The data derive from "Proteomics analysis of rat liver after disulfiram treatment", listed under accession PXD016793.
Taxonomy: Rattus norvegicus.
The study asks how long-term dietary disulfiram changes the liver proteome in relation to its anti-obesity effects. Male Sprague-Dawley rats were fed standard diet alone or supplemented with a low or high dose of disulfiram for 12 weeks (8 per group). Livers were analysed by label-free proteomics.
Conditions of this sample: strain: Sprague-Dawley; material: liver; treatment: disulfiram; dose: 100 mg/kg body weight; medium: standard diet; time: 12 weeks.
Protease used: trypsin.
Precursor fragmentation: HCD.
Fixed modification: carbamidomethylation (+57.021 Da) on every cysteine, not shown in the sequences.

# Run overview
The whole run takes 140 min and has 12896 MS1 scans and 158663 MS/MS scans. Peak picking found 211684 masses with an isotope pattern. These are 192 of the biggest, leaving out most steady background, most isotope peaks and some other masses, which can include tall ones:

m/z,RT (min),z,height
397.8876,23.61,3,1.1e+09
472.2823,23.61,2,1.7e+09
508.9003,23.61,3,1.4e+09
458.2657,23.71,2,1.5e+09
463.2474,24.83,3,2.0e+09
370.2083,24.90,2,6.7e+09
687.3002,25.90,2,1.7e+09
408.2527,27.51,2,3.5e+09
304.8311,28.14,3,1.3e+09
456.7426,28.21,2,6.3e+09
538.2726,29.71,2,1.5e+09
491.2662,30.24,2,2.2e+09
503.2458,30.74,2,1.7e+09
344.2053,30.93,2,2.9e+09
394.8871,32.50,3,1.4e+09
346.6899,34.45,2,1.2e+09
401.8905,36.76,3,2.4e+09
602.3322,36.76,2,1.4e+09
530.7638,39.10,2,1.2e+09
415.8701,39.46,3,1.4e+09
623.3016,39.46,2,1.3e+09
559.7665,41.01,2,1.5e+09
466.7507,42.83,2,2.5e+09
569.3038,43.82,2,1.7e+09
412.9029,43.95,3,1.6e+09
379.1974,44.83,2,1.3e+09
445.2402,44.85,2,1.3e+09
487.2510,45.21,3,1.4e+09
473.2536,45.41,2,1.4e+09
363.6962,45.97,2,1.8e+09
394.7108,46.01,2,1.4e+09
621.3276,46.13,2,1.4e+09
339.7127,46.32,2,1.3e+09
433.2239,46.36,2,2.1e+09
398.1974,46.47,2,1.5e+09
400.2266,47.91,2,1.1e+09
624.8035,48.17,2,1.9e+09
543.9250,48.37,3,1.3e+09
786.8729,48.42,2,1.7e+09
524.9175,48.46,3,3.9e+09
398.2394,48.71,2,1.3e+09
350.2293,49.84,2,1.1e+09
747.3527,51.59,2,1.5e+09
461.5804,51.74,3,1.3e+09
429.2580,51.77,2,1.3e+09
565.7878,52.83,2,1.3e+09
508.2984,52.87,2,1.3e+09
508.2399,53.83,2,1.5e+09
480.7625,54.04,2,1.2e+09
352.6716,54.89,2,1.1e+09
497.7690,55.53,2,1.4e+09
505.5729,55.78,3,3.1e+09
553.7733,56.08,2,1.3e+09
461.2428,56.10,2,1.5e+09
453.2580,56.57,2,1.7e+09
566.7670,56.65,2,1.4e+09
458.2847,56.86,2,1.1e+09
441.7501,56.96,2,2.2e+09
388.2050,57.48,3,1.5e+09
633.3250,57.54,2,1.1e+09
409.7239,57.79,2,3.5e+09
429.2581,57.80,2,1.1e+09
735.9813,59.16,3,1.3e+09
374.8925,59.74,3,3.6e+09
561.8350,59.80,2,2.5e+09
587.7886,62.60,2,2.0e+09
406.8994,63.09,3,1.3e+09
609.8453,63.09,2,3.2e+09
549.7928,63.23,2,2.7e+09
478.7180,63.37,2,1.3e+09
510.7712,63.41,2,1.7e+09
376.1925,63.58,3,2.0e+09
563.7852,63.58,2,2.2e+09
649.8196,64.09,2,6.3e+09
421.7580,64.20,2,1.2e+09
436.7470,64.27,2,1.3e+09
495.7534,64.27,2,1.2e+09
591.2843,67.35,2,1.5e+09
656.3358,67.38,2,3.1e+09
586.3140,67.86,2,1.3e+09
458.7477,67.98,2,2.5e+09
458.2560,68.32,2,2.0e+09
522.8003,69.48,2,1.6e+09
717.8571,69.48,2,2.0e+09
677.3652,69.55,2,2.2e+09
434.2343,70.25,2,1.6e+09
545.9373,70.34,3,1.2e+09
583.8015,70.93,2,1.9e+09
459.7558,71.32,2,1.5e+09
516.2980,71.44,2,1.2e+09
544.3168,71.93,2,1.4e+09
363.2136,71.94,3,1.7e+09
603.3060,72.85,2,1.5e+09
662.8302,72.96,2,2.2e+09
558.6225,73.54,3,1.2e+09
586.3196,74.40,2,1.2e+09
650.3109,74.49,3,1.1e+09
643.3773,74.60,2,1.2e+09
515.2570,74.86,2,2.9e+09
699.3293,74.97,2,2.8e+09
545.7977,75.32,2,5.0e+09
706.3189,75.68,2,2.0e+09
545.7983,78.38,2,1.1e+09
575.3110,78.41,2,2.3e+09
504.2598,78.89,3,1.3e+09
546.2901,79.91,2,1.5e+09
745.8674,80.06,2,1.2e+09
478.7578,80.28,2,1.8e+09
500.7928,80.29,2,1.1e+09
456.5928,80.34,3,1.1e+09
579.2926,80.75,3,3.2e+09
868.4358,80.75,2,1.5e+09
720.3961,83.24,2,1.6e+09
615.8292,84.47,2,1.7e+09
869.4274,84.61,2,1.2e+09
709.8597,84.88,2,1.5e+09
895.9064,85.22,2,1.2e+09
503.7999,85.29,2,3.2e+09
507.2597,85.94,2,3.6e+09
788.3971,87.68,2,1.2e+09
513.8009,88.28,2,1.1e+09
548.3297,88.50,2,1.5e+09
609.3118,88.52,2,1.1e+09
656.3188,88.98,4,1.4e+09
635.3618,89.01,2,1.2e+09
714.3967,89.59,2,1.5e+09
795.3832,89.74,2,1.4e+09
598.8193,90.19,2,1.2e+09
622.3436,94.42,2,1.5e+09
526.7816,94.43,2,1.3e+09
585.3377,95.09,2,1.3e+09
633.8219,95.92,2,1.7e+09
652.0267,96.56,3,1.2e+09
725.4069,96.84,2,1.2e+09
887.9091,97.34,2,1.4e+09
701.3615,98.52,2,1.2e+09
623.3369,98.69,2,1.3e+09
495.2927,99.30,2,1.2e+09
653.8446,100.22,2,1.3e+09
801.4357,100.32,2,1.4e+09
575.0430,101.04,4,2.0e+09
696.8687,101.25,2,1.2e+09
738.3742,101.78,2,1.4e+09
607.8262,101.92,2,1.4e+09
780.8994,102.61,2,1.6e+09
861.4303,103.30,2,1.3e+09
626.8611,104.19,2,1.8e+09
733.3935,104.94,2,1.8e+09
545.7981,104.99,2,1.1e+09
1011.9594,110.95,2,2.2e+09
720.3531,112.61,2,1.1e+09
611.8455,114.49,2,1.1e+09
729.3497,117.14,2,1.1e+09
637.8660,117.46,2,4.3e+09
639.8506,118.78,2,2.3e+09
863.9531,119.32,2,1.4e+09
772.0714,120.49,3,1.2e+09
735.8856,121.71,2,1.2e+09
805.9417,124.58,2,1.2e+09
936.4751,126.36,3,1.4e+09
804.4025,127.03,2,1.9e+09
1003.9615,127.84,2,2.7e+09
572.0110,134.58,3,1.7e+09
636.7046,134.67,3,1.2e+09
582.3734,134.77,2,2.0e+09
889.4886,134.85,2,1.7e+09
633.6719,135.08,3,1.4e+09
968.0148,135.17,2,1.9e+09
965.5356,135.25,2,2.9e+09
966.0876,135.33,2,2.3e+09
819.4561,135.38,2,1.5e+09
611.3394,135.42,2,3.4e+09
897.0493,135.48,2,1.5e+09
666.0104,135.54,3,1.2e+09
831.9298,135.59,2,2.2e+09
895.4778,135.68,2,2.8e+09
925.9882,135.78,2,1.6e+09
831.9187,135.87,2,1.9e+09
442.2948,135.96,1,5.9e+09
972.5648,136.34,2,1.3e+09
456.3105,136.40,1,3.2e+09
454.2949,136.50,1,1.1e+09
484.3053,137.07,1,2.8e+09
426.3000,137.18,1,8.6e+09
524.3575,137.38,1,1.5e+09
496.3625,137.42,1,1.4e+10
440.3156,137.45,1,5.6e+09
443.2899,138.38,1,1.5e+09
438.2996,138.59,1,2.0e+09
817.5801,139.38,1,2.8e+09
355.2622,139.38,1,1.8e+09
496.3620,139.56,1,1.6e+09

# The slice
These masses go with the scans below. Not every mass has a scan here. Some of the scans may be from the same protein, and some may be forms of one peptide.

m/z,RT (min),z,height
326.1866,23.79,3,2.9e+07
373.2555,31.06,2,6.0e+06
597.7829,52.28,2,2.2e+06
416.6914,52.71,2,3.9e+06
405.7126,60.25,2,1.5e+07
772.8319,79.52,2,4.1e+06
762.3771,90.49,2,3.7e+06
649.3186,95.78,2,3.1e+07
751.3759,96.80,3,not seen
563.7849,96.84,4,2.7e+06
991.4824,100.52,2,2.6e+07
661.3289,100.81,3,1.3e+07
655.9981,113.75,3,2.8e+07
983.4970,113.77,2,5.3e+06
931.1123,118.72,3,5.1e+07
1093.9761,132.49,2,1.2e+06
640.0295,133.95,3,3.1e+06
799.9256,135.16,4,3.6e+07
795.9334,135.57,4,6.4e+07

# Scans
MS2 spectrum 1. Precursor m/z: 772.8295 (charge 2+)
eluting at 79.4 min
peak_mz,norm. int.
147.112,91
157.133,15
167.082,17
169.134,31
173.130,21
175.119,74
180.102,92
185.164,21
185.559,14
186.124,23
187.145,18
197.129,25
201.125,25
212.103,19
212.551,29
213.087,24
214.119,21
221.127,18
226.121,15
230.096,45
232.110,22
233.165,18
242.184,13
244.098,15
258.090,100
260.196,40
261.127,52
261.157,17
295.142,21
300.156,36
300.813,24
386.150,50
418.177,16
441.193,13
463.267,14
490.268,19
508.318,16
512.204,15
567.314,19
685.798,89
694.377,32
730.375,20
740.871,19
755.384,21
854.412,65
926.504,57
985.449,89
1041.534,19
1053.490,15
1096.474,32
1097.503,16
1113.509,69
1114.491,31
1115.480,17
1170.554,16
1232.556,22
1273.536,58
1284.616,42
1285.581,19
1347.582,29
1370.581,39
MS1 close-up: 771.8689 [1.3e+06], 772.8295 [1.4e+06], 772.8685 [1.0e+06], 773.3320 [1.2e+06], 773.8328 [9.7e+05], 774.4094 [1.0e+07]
Fragment assignments: y1 = 147.11, y11 2+ = 685.80, y8 = 985.45, y9 = 1113.51, y7 = 854.41, y10 = 1273.54, int PCQ = 386.15, y2 = 260.20, y11 = 1370.58, y9-NH3 = 1096.47, y6 = 694.38, y4 = 508.32, y2-H2O = 242.18
Call: SSPCQMCGETFLK (confidence 99%)
From: Tetraspanin-31 (Tspan31, Q5U1V9)

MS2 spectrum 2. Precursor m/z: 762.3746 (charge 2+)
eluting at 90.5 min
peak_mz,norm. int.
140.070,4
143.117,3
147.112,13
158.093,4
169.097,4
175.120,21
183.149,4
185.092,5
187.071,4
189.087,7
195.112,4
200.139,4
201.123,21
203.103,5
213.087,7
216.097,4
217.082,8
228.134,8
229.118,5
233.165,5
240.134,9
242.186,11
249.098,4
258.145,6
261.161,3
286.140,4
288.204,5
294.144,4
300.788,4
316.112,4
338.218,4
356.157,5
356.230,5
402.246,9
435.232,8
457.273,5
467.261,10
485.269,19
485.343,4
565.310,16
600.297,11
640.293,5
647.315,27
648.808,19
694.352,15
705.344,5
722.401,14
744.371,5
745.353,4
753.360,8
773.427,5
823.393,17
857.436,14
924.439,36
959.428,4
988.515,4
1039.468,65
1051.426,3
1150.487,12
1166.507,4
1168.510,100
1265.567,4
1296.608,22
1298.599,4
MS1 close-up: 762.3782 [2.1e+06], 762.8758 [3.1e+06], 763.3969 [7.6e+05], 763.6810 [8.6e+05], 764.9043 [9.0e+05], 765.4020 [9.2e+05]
Fragment assignments: y9 = 1168.51, y8 = 1039.47, y7 = 924.44, y10 = 1296.61, y1 = 175.12, b5 = 485.27, y10 2+ = 648.81, y6 = 823.39, y4 = 565.31, y5 = 694.35, y9-H2O = 1150.49, b6 = 600.30, int IK = 242.19, b5-H2O = 467.26, int KE-H2O = 240.13, y3 = 402.25, parent-H2O 2+ = 753.36, b3 = 228.13, int DT = 217.08, int DT-CO = 189.09, int KE = 258.15, b4 = 356.23, y10-NH3 2+ = 640.29, a5 = 457.27, y2 = 288.20, y11 2+ = 705.34, b4-H2O = 338.22, y1-NH3 = 158.09, a3 = 200.14, b9 = 959.43
Call: GGIKEDTEEYNLR (confidence 99%)
From: Heterogeneous nuclear ribonucleoprotein A3 (Hnrnpa3, Q6URK4)

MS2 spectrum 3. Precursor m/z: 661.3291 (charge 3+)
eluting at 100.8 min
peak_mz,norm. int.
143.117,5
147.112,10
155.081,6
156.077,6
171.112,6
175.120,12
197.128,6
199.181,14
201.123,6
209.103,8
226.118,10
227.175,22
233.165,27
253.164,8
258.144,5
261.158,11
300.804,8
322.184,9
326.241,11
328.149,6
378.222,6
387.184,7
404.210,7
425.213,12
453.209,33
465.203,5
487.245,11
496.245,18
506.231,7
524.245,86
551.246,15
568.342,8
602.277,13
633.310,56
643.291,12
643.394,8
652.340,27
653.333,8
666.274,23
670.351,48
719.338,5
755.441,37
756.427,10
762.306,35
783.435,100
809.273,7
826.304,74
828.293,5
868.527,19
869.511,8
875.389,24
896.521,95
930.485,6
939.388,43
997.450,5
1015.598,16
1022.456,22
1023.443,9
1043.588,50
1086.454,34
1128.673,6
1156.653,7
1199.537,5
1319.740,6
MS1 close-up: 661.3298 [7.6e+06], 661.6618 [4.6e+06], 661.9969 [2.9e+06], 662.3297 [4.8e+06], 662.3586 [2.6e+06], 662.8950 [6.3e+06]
Fragment assignments: b7 = 783.44, b8 = 896.52, y6 = 826.30, b9 = 1043.59, b6 = 670.35, y7 = 939.39, a7 = 755.44, y6-CH4SO = 762.31, y8 = 1086.45, int LF-CO = 233.17, b6-H2O = 652.34, y7-CH4SO = 875.39, y5 = 666.27, y8-CH4SO = 1022.46, int IL = 227.18, a8 = 868.53, y4 = 551.25, int IL-CO = 199.18, y5-CH4SO = 602.28, b3-H2O 2+ = 175.12, int LF = 261.16, y1 = 147.11, b2-NH3 = 253.16, y3-NH3 = 387.18, y6-NH3 = 809.27, y3 = 404.21, int SI = 201.12, y9 = 1199.54, y2-H2O = 258.14
Call: IRPESSILFLCDM(+15.99)QEK (confidence 99%)
From: Isochorismatase domain containing 2A (Isoc2a, A0A8I6GL72)

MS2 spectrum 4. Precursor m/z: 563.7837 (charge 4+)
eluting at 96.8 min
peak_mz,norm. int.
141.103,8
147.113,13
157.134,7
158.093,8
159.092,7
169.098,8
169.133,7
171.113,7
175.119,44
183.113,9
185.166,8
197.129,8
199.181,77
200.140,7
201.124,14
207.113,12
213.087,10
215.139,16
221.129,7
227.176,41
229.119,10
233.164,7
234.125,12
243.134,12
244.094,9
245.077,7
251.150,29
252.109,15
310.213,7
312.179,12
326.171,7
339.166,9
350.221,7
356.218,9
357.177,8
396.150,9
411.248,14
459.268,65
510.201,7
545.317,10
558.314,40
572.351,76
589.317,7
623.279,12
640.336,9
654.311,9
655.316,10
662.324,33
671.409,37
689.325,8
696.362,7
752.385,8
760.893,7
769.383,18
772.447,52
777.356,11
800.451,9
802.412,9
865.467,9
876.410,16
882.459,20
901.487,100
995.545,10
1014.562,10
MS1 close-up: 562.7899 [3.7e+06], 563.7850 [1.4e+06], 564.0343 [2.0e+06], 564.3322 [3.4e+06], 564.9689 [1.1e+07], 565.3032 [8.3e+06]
Fragment assignments: y5 = 572.35, y4 = 459.27, y1 = 175.12, b2 = 252.11, b5 = 623.28, int QEV-H2O = 339.17, int HEE = 396.15, int QEV = 357.18, y1-NH3 = 158.09, b4 = 510.20
Call: NHEELKVDEETQEVLGNLR (confidence 90%)
From: 45 kDa calcium-binding protein (Sdf4, Q91ZS3)
Looks chimeric with: LLETLFVHR, charge 2, m/z 564.33; its peaks: b2 = 227.18, y2 = 312.18, b3 = 356.22, y3 = 411.25, y4 = 558.31, y6 = 772.45, y7 = 901.49

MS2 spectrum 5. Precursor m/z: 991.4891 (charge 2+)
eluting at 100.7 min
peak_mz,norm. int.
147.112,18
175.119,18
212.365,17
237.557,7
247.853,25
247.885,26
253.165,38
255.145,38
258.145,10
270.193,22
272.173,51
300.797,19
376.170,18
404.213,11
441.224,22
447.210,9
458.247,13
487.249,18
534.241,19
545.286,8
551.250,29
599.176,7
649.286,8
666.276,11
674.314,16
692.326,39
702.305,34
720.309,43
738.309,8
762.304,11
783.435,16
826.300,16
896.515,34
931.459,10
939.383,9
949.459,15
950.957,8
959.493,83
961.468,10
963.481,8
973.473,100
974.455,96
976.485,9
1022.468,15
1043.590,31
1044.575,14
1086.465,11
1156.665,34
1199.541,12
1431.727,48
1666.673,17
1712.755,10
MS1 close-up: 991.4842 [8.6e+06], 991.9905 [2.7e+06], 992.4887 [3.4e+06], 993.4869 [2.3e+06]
Same neutral mass as scan 3, in a different charge state and at about the same time. The peaks in common include that scan's y1, y3, y4, y5, y6, y7, y8 and y9.
Fragment assignments: parent-CH4SO 2+ = 959.49, b12 = 1431.73, b2-NH3 = 253.17, b8 = 896.52, b10 = 1156.67, b9 = 1043.59, y4 = 551.25, b2 = 270.19, y4-CH4SO = 487.25, y1 = 147.11, y6 = 826.30, b7 = 783.44, y9 = 1199.54, y8 = 1086.47, y5 = 666.28, y6-CH4SO = 762.30, y3 = 404.21, y14 = 1712.76, y2-H2O = 258.15, y7 = 939.38
Call: IRPESSILFLCDM(+15.99)QEK (confidence 99%)
From: Isochorismatase domain containing 2A (Isoc2a, A0A8I6GL72)

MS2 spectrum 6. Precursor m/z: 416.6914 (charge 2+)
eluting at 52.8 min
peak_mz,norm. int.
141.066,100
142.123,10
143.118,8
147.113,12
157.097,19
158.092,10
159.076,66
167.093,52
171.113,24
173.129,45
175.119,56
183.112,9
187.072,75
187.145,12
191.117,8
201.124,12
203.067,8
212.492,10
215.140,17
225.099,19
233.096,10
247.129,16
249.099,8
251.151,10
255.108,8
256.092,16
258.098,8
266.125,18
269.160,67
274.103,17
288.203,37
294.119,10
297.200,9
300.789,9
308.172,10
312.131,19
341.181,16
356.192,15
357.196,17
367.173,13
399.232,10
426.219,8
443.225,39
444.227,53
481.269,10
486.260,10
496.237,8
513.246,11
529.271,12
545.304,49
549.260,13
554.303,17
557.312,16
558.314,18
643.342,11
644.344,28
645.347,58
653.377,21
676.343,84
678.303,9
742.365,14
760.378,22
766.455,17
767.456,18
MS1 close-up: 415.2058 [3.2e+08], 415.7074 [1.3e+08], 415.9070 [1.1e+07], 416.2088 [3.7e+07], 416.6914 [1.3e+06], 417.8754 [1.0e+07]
Fragment assignments: y1 = 175.12, y4 = 549.26, y1-NH3 = 158.09, y5 = 678.30
Call: GPEWMGR (confidence 90%)
From: Immunoglobulin heavy constant epsilon (Ighm, F1LPR6)

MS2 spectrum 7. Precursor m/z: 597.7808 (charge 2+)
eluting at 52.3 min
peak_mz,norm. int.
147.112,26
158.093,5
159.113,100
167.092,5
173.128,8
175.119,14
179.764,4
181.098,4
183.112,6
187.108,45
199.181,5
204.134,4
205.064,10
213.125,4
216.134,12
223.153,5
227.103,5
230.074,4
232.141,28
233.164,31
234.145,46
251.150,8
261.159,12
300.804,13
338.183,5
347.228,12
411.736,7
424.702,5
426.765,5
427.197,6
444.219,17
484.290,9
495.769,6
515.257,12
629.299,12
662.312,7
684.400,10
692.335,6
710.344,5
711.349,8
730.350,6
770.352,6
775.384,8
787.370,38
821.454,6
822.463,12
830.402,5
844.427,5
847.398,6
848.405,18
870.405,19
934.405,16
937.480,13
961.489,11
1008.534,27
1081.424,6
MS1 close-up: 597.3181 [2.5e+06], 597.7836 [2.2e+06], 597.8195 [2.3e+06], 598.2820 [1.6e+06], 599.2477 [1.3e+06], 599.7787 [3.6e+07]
Fragment assignments: y8 = 787.37, a2 = 233.16, y2 = 232.14, y9-CH4SO = 870.41, b8 = 848.41, y4 = 444.22, y9 = 934.41, y1 = 175.12, y5 = 515.26, b2 = 261.16, y6 = 629.30, y7 = 730.35, y4-NH3 = 427.20, y1-NH3 = 158.09
Call: FLM(+15.99)GTNAPDGR (confidence 99%)
From: Inactive C-alpha-formylglycine-generating enzyme 2 (Sumf2, A6J0P7)

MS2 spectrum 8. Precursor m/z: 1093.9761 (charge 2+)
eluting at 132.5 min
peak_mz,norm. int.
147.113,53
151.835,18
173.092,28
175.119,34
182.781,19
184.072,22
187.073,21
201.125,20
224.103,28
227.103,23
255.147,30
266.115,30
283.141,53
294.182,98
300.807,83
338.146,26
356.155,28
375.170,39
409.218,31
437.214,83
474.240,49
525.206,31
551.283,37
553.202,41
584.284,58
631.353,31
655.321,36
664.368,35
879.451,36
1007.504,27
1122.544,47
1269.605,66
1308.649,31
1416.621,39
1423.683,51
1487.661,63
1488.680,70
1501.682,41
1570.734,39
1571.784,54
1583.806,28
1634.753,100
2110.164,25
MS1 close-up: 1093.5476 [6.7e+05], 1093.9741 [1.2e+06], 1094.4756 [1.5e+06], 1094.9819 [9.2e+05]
Fragment assignments: no ion series assigned
Call: not identified

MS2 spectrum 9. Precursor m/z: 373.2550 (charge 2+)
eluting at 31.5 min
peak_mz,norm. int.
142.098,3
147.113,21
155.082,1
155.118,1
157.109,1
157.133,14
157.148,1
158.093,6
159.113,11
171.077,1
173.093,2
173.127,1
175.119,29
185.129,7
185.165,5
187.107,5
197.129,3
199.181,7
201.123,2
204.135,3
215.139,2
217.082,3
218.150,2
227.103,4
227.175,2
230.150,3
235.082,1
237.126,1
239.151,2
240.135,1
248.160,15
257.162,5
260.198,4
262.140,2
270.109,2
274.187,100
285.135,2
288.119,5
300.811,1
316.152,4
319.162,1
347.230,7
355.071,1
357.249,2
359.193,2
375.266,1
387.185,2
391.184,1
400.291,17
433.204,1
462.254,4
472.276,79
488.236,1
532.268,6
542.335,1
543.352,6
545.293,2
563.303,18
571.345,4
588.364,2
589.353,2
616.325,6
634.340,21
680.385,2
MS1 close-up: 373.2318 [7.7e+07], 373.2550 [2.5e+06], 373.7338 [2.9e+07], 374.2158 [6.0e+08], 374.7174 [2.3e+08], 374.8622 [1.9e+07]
Fragment assignments: no ion series assigned
Call: no reliable match

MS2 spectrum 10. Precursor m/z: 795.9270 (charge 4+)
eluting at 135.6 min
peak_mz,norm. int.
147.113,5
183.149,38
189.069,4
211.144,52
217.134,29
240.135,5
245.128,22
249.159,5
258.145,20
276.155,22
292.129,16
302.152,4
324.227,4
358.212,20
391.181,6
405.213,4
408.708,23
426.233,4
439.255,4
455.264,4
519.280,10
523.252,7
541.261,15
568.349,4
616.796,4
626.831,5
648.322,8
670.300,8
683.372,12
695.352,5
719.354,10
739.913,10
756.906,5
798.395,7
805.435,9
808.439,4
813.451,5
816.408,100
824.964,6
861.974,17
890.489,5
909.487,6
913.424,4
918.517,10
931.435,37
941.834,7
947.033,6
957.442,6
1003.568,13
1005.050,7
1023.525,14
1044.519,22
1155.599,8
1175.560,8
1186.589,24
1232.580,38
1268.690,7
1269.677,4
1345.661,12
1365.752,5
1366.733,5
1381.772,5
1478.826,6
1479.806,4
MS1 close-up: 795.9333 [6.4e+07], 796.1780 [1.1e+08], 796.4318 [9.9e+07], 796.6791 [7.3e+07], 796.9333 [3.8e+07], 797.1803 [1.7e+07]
Fragment assignments: a2 = 217.13, b2 = 245.13, y11 2+ = 683.37, y12 2+ = 739.91, y12 = 1478.83, y14 2+ = 824.96, y11 = 1365.75, y10 2+ = 626.83, b3 = 302.15
Call: MLGTKQFLNRDDIGIILINQYIAEM(+15.99)VR (confidence 60%)
From: a variant or close relative of V-type proton ATPase subunit F (Atp6v1f, P50408), if the peptide is right

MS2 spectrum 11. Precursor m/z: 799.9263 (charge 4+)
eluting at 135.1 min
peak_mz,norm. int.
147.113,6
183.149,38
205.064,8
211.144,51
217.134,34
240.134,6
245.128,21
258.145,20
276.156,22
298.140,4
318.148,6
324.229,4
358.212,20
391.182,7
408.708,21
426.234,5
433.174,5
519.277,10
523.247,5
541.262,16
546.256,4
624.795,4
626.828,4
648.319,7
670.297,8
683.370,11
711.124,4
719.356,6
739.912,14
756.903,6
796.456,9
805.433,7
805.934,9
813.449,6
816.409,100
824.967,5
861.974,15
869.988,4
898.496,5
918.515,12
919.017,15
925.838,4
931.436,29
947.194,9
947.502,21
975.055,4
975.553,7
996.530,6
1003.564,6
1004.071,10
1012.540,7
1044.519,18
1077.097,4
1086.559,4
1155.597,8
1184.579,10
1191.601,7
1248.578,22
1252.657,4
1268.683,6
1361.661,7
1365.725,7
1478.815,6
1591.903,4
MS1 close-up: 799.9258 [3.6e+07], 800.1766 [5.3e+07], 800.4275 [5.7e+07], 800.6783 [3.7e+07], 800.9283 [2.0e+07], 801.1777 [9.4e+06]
Fragment assignments: y12 2+ = 739.91, y11 2+ = 683.37, y13 2+ = 796.46, y11 = 1365.73, y12 = 1478.82, b3 = 318.15, y17 2+ = 996.53, y14 2+ = 824.97, y10 2+ = 626.83, y10 = 1252.66, y13 = 1591.90
Call: M(+15.99)LGTKQFLNRDDIGIILINQYIAEM(+15.99)VR (confidence 90%)
From: a variant or close relative of V-type proton ATPase subunit F (Atp6v1f, P50408)

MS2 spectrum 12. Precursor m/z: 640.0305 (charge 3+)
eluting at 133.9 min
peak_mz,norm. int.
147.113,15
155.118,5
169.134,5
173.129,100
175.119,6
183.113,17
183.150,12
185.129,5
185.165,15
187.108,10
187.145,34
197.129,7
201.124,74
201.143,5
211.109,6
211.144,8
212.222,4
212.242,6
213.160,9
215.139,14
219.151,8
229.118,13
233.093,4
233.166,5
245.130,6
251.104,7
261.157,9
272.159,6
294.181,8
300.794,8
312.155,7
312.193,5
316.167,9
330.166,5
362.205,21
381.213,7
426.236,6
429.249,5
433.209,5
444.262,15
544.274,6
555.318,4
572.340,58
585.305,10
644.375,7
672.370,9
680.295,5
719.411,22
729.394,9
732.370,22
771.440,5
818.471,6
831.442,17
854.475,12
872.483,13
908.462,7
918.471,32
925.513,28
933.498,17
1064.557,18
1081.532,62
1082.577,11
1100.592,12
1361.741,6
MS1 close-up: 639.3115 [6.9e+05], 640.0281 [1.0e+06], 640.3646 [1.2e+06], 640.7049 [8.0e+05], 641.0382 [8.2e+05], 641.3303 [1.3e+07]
Fragment assignments: a2 = 201.12, y5 = 572.34, y6 = 719.41, y3 = 362.21, y8 = 933.50, int KPFA = 444.26, y1 = 147.11, b8 = 872.48, b2 = 229.12, b10 = 1100.59, b8-H2O = 854.48, b10-H2O = 1082.58, y2 = 261.16, y12-H2O 2+ = 672.37, int PFA = 316.17, int PIT-H2O = 294.18, b3-H2O = 312.16, int PFAID = 544.27, y7 = 818.47, b2-H2O = 211.11, y12 = 1361.74, int PITN = 426.24, b3 = 330.17, int PFAI = 429.25, int PIT = 312.19, y5-NH3 = 555.32
Call: EVTVKPFAIDVFPITNK (confidence 99%)
From: Inactive C-alpha-formylglycine-generating enzyme 2 (Sumf2, A6J0P7)

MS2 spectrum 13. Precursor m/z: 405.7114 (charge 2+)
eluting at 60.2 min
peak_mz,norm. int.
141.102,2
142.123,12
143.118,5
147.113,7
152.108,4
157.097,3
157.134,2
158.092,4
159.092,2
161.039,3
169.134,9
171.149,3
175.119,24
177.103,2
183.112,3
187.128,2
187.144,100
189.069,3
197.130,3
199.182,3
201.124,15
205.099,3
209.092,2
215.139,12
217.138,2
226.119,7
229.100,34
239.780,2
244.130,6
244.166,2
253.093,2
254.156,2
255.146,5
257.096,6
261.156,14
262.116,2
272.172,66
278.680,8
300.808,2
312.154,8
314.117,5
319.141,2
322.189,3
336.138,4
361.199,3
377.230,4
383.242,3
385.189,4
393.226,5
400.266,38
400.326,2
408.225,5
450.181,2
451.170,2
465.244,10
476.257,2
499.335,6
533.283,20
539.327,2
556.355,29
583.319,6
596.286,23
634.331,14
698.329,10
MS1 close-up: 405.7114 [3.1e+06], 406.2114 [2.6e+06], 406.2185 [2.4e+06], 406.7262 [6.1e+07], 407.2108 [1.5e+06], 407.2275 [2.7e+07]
Fragment assignments: a2 = 187.14, y5 = 596.29, y2 = 261.16, b2 = 215.14, y4 = 465.24, y1 = 147.11, y2-NH3 = 244.13, y3 = 408.23, b4-H2O = 385.19, int MGF = 336.14, b2-H2O = 197.13, int GFN = 319.14, int MGFN = 450.18
Call: TIMGFNK (confidence 99%)
From: Very-long-chain 3-oxoacyl-CoA reductase (Hsd17b12, Q6P7R8)

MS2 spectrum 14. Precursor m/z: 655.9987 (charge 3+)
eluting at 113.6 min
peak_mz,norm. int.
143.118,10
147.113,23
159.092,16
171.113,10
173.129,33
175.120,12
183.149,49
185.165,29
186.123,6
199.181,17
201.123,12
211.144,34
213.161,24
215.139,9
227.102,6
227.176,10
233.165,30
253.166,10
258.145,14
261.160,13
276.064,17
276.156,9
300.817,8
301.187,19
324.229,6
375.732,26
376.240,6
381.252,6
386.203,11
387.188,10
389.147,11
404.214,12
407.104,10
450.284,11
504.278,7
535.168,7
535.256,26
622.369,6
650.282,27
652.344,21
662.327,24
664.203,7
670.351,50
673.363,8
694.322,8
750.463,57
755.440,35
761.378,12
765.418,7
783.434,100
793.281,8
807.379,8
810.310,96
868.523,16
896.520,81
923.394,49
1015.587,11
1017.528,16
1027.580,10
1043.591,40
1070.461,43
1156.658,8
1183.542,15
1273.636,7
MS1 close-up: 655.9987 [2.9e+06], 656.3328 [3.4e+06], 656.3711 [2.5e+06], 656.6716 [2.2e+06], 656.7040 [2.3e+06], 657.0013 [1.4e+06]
Against scan 5, this peptide measures about 15.99 Da lighter. Recurring here: scan 5's b7, b8, b9, b10, y1 and y3. Shifted by that mass: scan 5's y4 to 535.26, y5 to 650.28, y6 to 810.31, y7 to 923.39, y8 to 1070.46.
Fragment assignments: b7 = 783.43, y6 = 810.31, b8 = 896.52, b6 = 670.35, y7 = 923.39, y8 = 1070.46, b9 = 1043.59, a7 = 755.44, int SI-CO = 173.13, int LF-CO = 233.17, y5 = 650.28, y4 = 535.26, y1 = 147.11, b6-H2O = 652.34, int CD = 276.06, int IL-CO = 199.18, a8 = 868.52, y9 = 1183.54, y2-H2O = 258.15, int LF = 261.16, y3 = 404.21, int SI = 201.12, b3-H2O 2+ = 175.12, a9 = 1015.59, y3-H2O = 386.20, int LCD = 389.15, y3-NH3 = 387.19, int CDM = 407.10, b2-NH3 = 253.17, int IL = 227.18, y2 = 276.16, y6-NH3 = 793.28, b10 = 1156.66, b7-H2O = 765.42, int PE = 227.10
Call: IRPESSILFLCDMQEK (confidence 99%)
From: Isochorismatase domain containing 2A (Isoc2a, A0A8I6GL72)

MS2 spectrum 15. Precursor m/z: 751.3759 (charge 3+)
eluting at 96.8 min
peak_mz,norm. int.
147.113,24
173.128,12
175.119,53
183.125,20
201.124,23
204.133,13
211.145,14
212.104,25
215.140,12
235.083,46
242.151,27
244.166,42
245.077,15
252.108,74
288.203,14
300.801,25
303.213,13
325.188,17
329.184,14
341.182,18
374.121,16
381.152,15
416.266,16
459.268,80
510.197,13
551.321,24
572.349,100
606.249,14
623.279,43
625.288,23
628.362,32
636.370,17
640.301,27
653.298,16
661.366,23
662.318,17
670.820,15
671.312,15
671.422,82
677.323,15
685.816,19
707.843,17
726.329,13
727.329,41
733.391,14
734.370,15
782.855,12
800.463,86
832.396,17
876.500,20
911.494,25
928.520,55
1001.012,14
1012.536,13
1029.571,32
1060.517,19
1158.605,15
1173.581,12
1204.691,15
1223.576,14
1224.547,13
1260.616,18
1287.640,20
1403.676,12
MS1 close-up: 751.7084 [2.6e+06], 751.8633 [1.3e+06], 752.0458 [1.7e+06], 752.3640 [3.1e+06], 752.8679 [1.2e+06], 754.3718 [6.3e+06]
Same neutral mass as scan 4, in a different charge state and at about the same time. Recurring here: that scan's b2, b4, b5, y1, y4 and y5.
Fragment assignments: y5 = 572.35, y7 = 800.46, y6 = 671.42, y4 = 459.27, b2 = 252.11, y8 = 928.52, y1 = 175.12, b2-NH3 = 235.08, b5 = 623.28, y9 = 1029.57, y8-NH3 = 911.49, y11 = 1287.64, int DEE = 374.12, int DE = 245.08, b3 = 381.15, y10 = 1158.61, y2 = 288.20, b5-NH3 = 606.25, y17 2+ = 1001.01, b4 = 510.20, y9-NH3 = 1012.54
Call: NHEELKVDEETQEVLGNLR (confidence 99%)
From: 45 kDa calcium-binding protein (Sdf4, Q91ZS3)

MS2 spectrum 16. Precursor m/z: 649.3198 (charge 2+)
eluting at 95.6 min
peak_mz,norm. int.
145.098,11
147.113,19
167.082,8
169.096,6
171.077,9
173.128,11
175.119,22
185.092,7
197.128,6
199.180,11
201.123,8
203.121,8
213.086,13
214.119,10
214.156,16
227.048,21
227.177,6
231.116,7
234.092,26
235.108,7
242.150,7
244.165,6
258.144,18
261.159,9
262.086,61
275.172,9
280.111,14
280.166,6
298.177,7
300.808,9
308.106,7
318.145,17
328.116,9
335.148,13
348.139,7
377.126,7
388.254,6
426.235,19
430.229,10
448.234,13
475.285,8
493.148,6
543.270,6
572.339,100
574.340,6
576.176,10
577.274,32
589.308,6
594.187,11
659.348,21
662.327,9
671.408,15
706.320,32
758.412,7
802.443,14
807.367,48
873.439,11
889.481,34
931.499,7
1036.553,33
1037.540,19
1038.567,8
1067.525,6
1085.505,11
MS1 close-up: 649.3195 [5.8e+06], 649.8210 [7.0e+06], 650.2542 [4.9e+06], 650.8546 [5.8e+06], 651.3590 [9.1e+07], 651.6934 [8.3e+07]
Fragment assignments: y5 = 572.34, b2 = 262.09, y8 = 889.48, y9 = 1036.55, a2 = 234.09, int PSLQ = 426.24, y1 = 147.11, y2-NH3 = 258.14, y6 = 671.41, y7 = 802.44, y2 = 275.17, y4 = 475.29, int PSL = 298.18, int PSL-H2O = 280.17, y3 = 388.25
Call: TCFSMVPSLQK (confidence 99%)
From: Isochorismatase domain containing 2A (Isoc2a, A0A8I6GL72)

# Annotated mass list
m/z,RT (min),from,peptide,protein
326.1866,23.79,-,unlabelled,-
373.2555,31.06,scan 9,unlabelled,-
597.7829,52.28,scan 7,FLM(+15.99)GTNAPDGR,Sumf2
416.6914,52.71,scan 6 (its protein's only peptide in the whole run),GPEWMGR,Ighm (rests on one peptide)
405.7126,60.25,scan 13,TIMGFNK,Hsd17b12
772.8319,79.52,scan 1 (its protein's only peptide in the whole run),SSPCQMCGETFLK,Tspan31 (rests on one peptide)
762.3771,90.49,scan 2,GGIKEDTEEYNLR,Hnrnpa3
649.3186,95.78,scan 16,TCFSMVPSLQK,Isoc2a
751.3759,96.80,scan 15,NHEELKVDEETQEVLGNLR,Sdf4
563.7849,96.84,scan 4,NHEELKVDEETQEVLGNLR,Sdf4
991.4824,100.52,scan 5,IRPESSILFLCDM(+15.99)QEK,Isoc2a
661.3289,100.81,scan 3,IRPESSILFLCDM(+15.99)QEK,Isoc2a
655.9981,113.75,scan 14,IRPESSILFLCDMQEK,Isoc2a
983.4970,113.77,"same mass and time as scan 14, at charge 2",IRPESSILFLCDMQEK,Isoc2a
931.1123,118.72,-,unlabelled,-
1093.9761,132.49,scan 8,unlabelled,-
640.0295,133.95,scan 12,EVTVKPFAIDVFPITNK,Sumf2
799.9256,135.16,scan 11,M(+15.99)LGTKQFLNRDDIGIILINQYIAEM(+15.99)VR,a variant or close relative of Atp6v1f
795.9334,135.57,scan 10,MLGTKQFLNRDDIGIILINQYIAEM(+15.99)VR (uncertain),"a variant or close relative of Atp6v1f, if the peptide is right"

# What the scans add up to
- Scans 3, 5, 14 and 16: 2 peptides of Isochorismatase domain containing 2A (Isoc2a, A0A8I6GL72). These scans cover residues 11-26 and 83-93 of its 214 residues.
- Scans 7 and 12: 2 peptides of Inactive C-alpha-formylglycine-generating enzyme 2 (Sumf2, A6J0P7). These scans cover residues 45-55 and 63-79 of its 307 residues.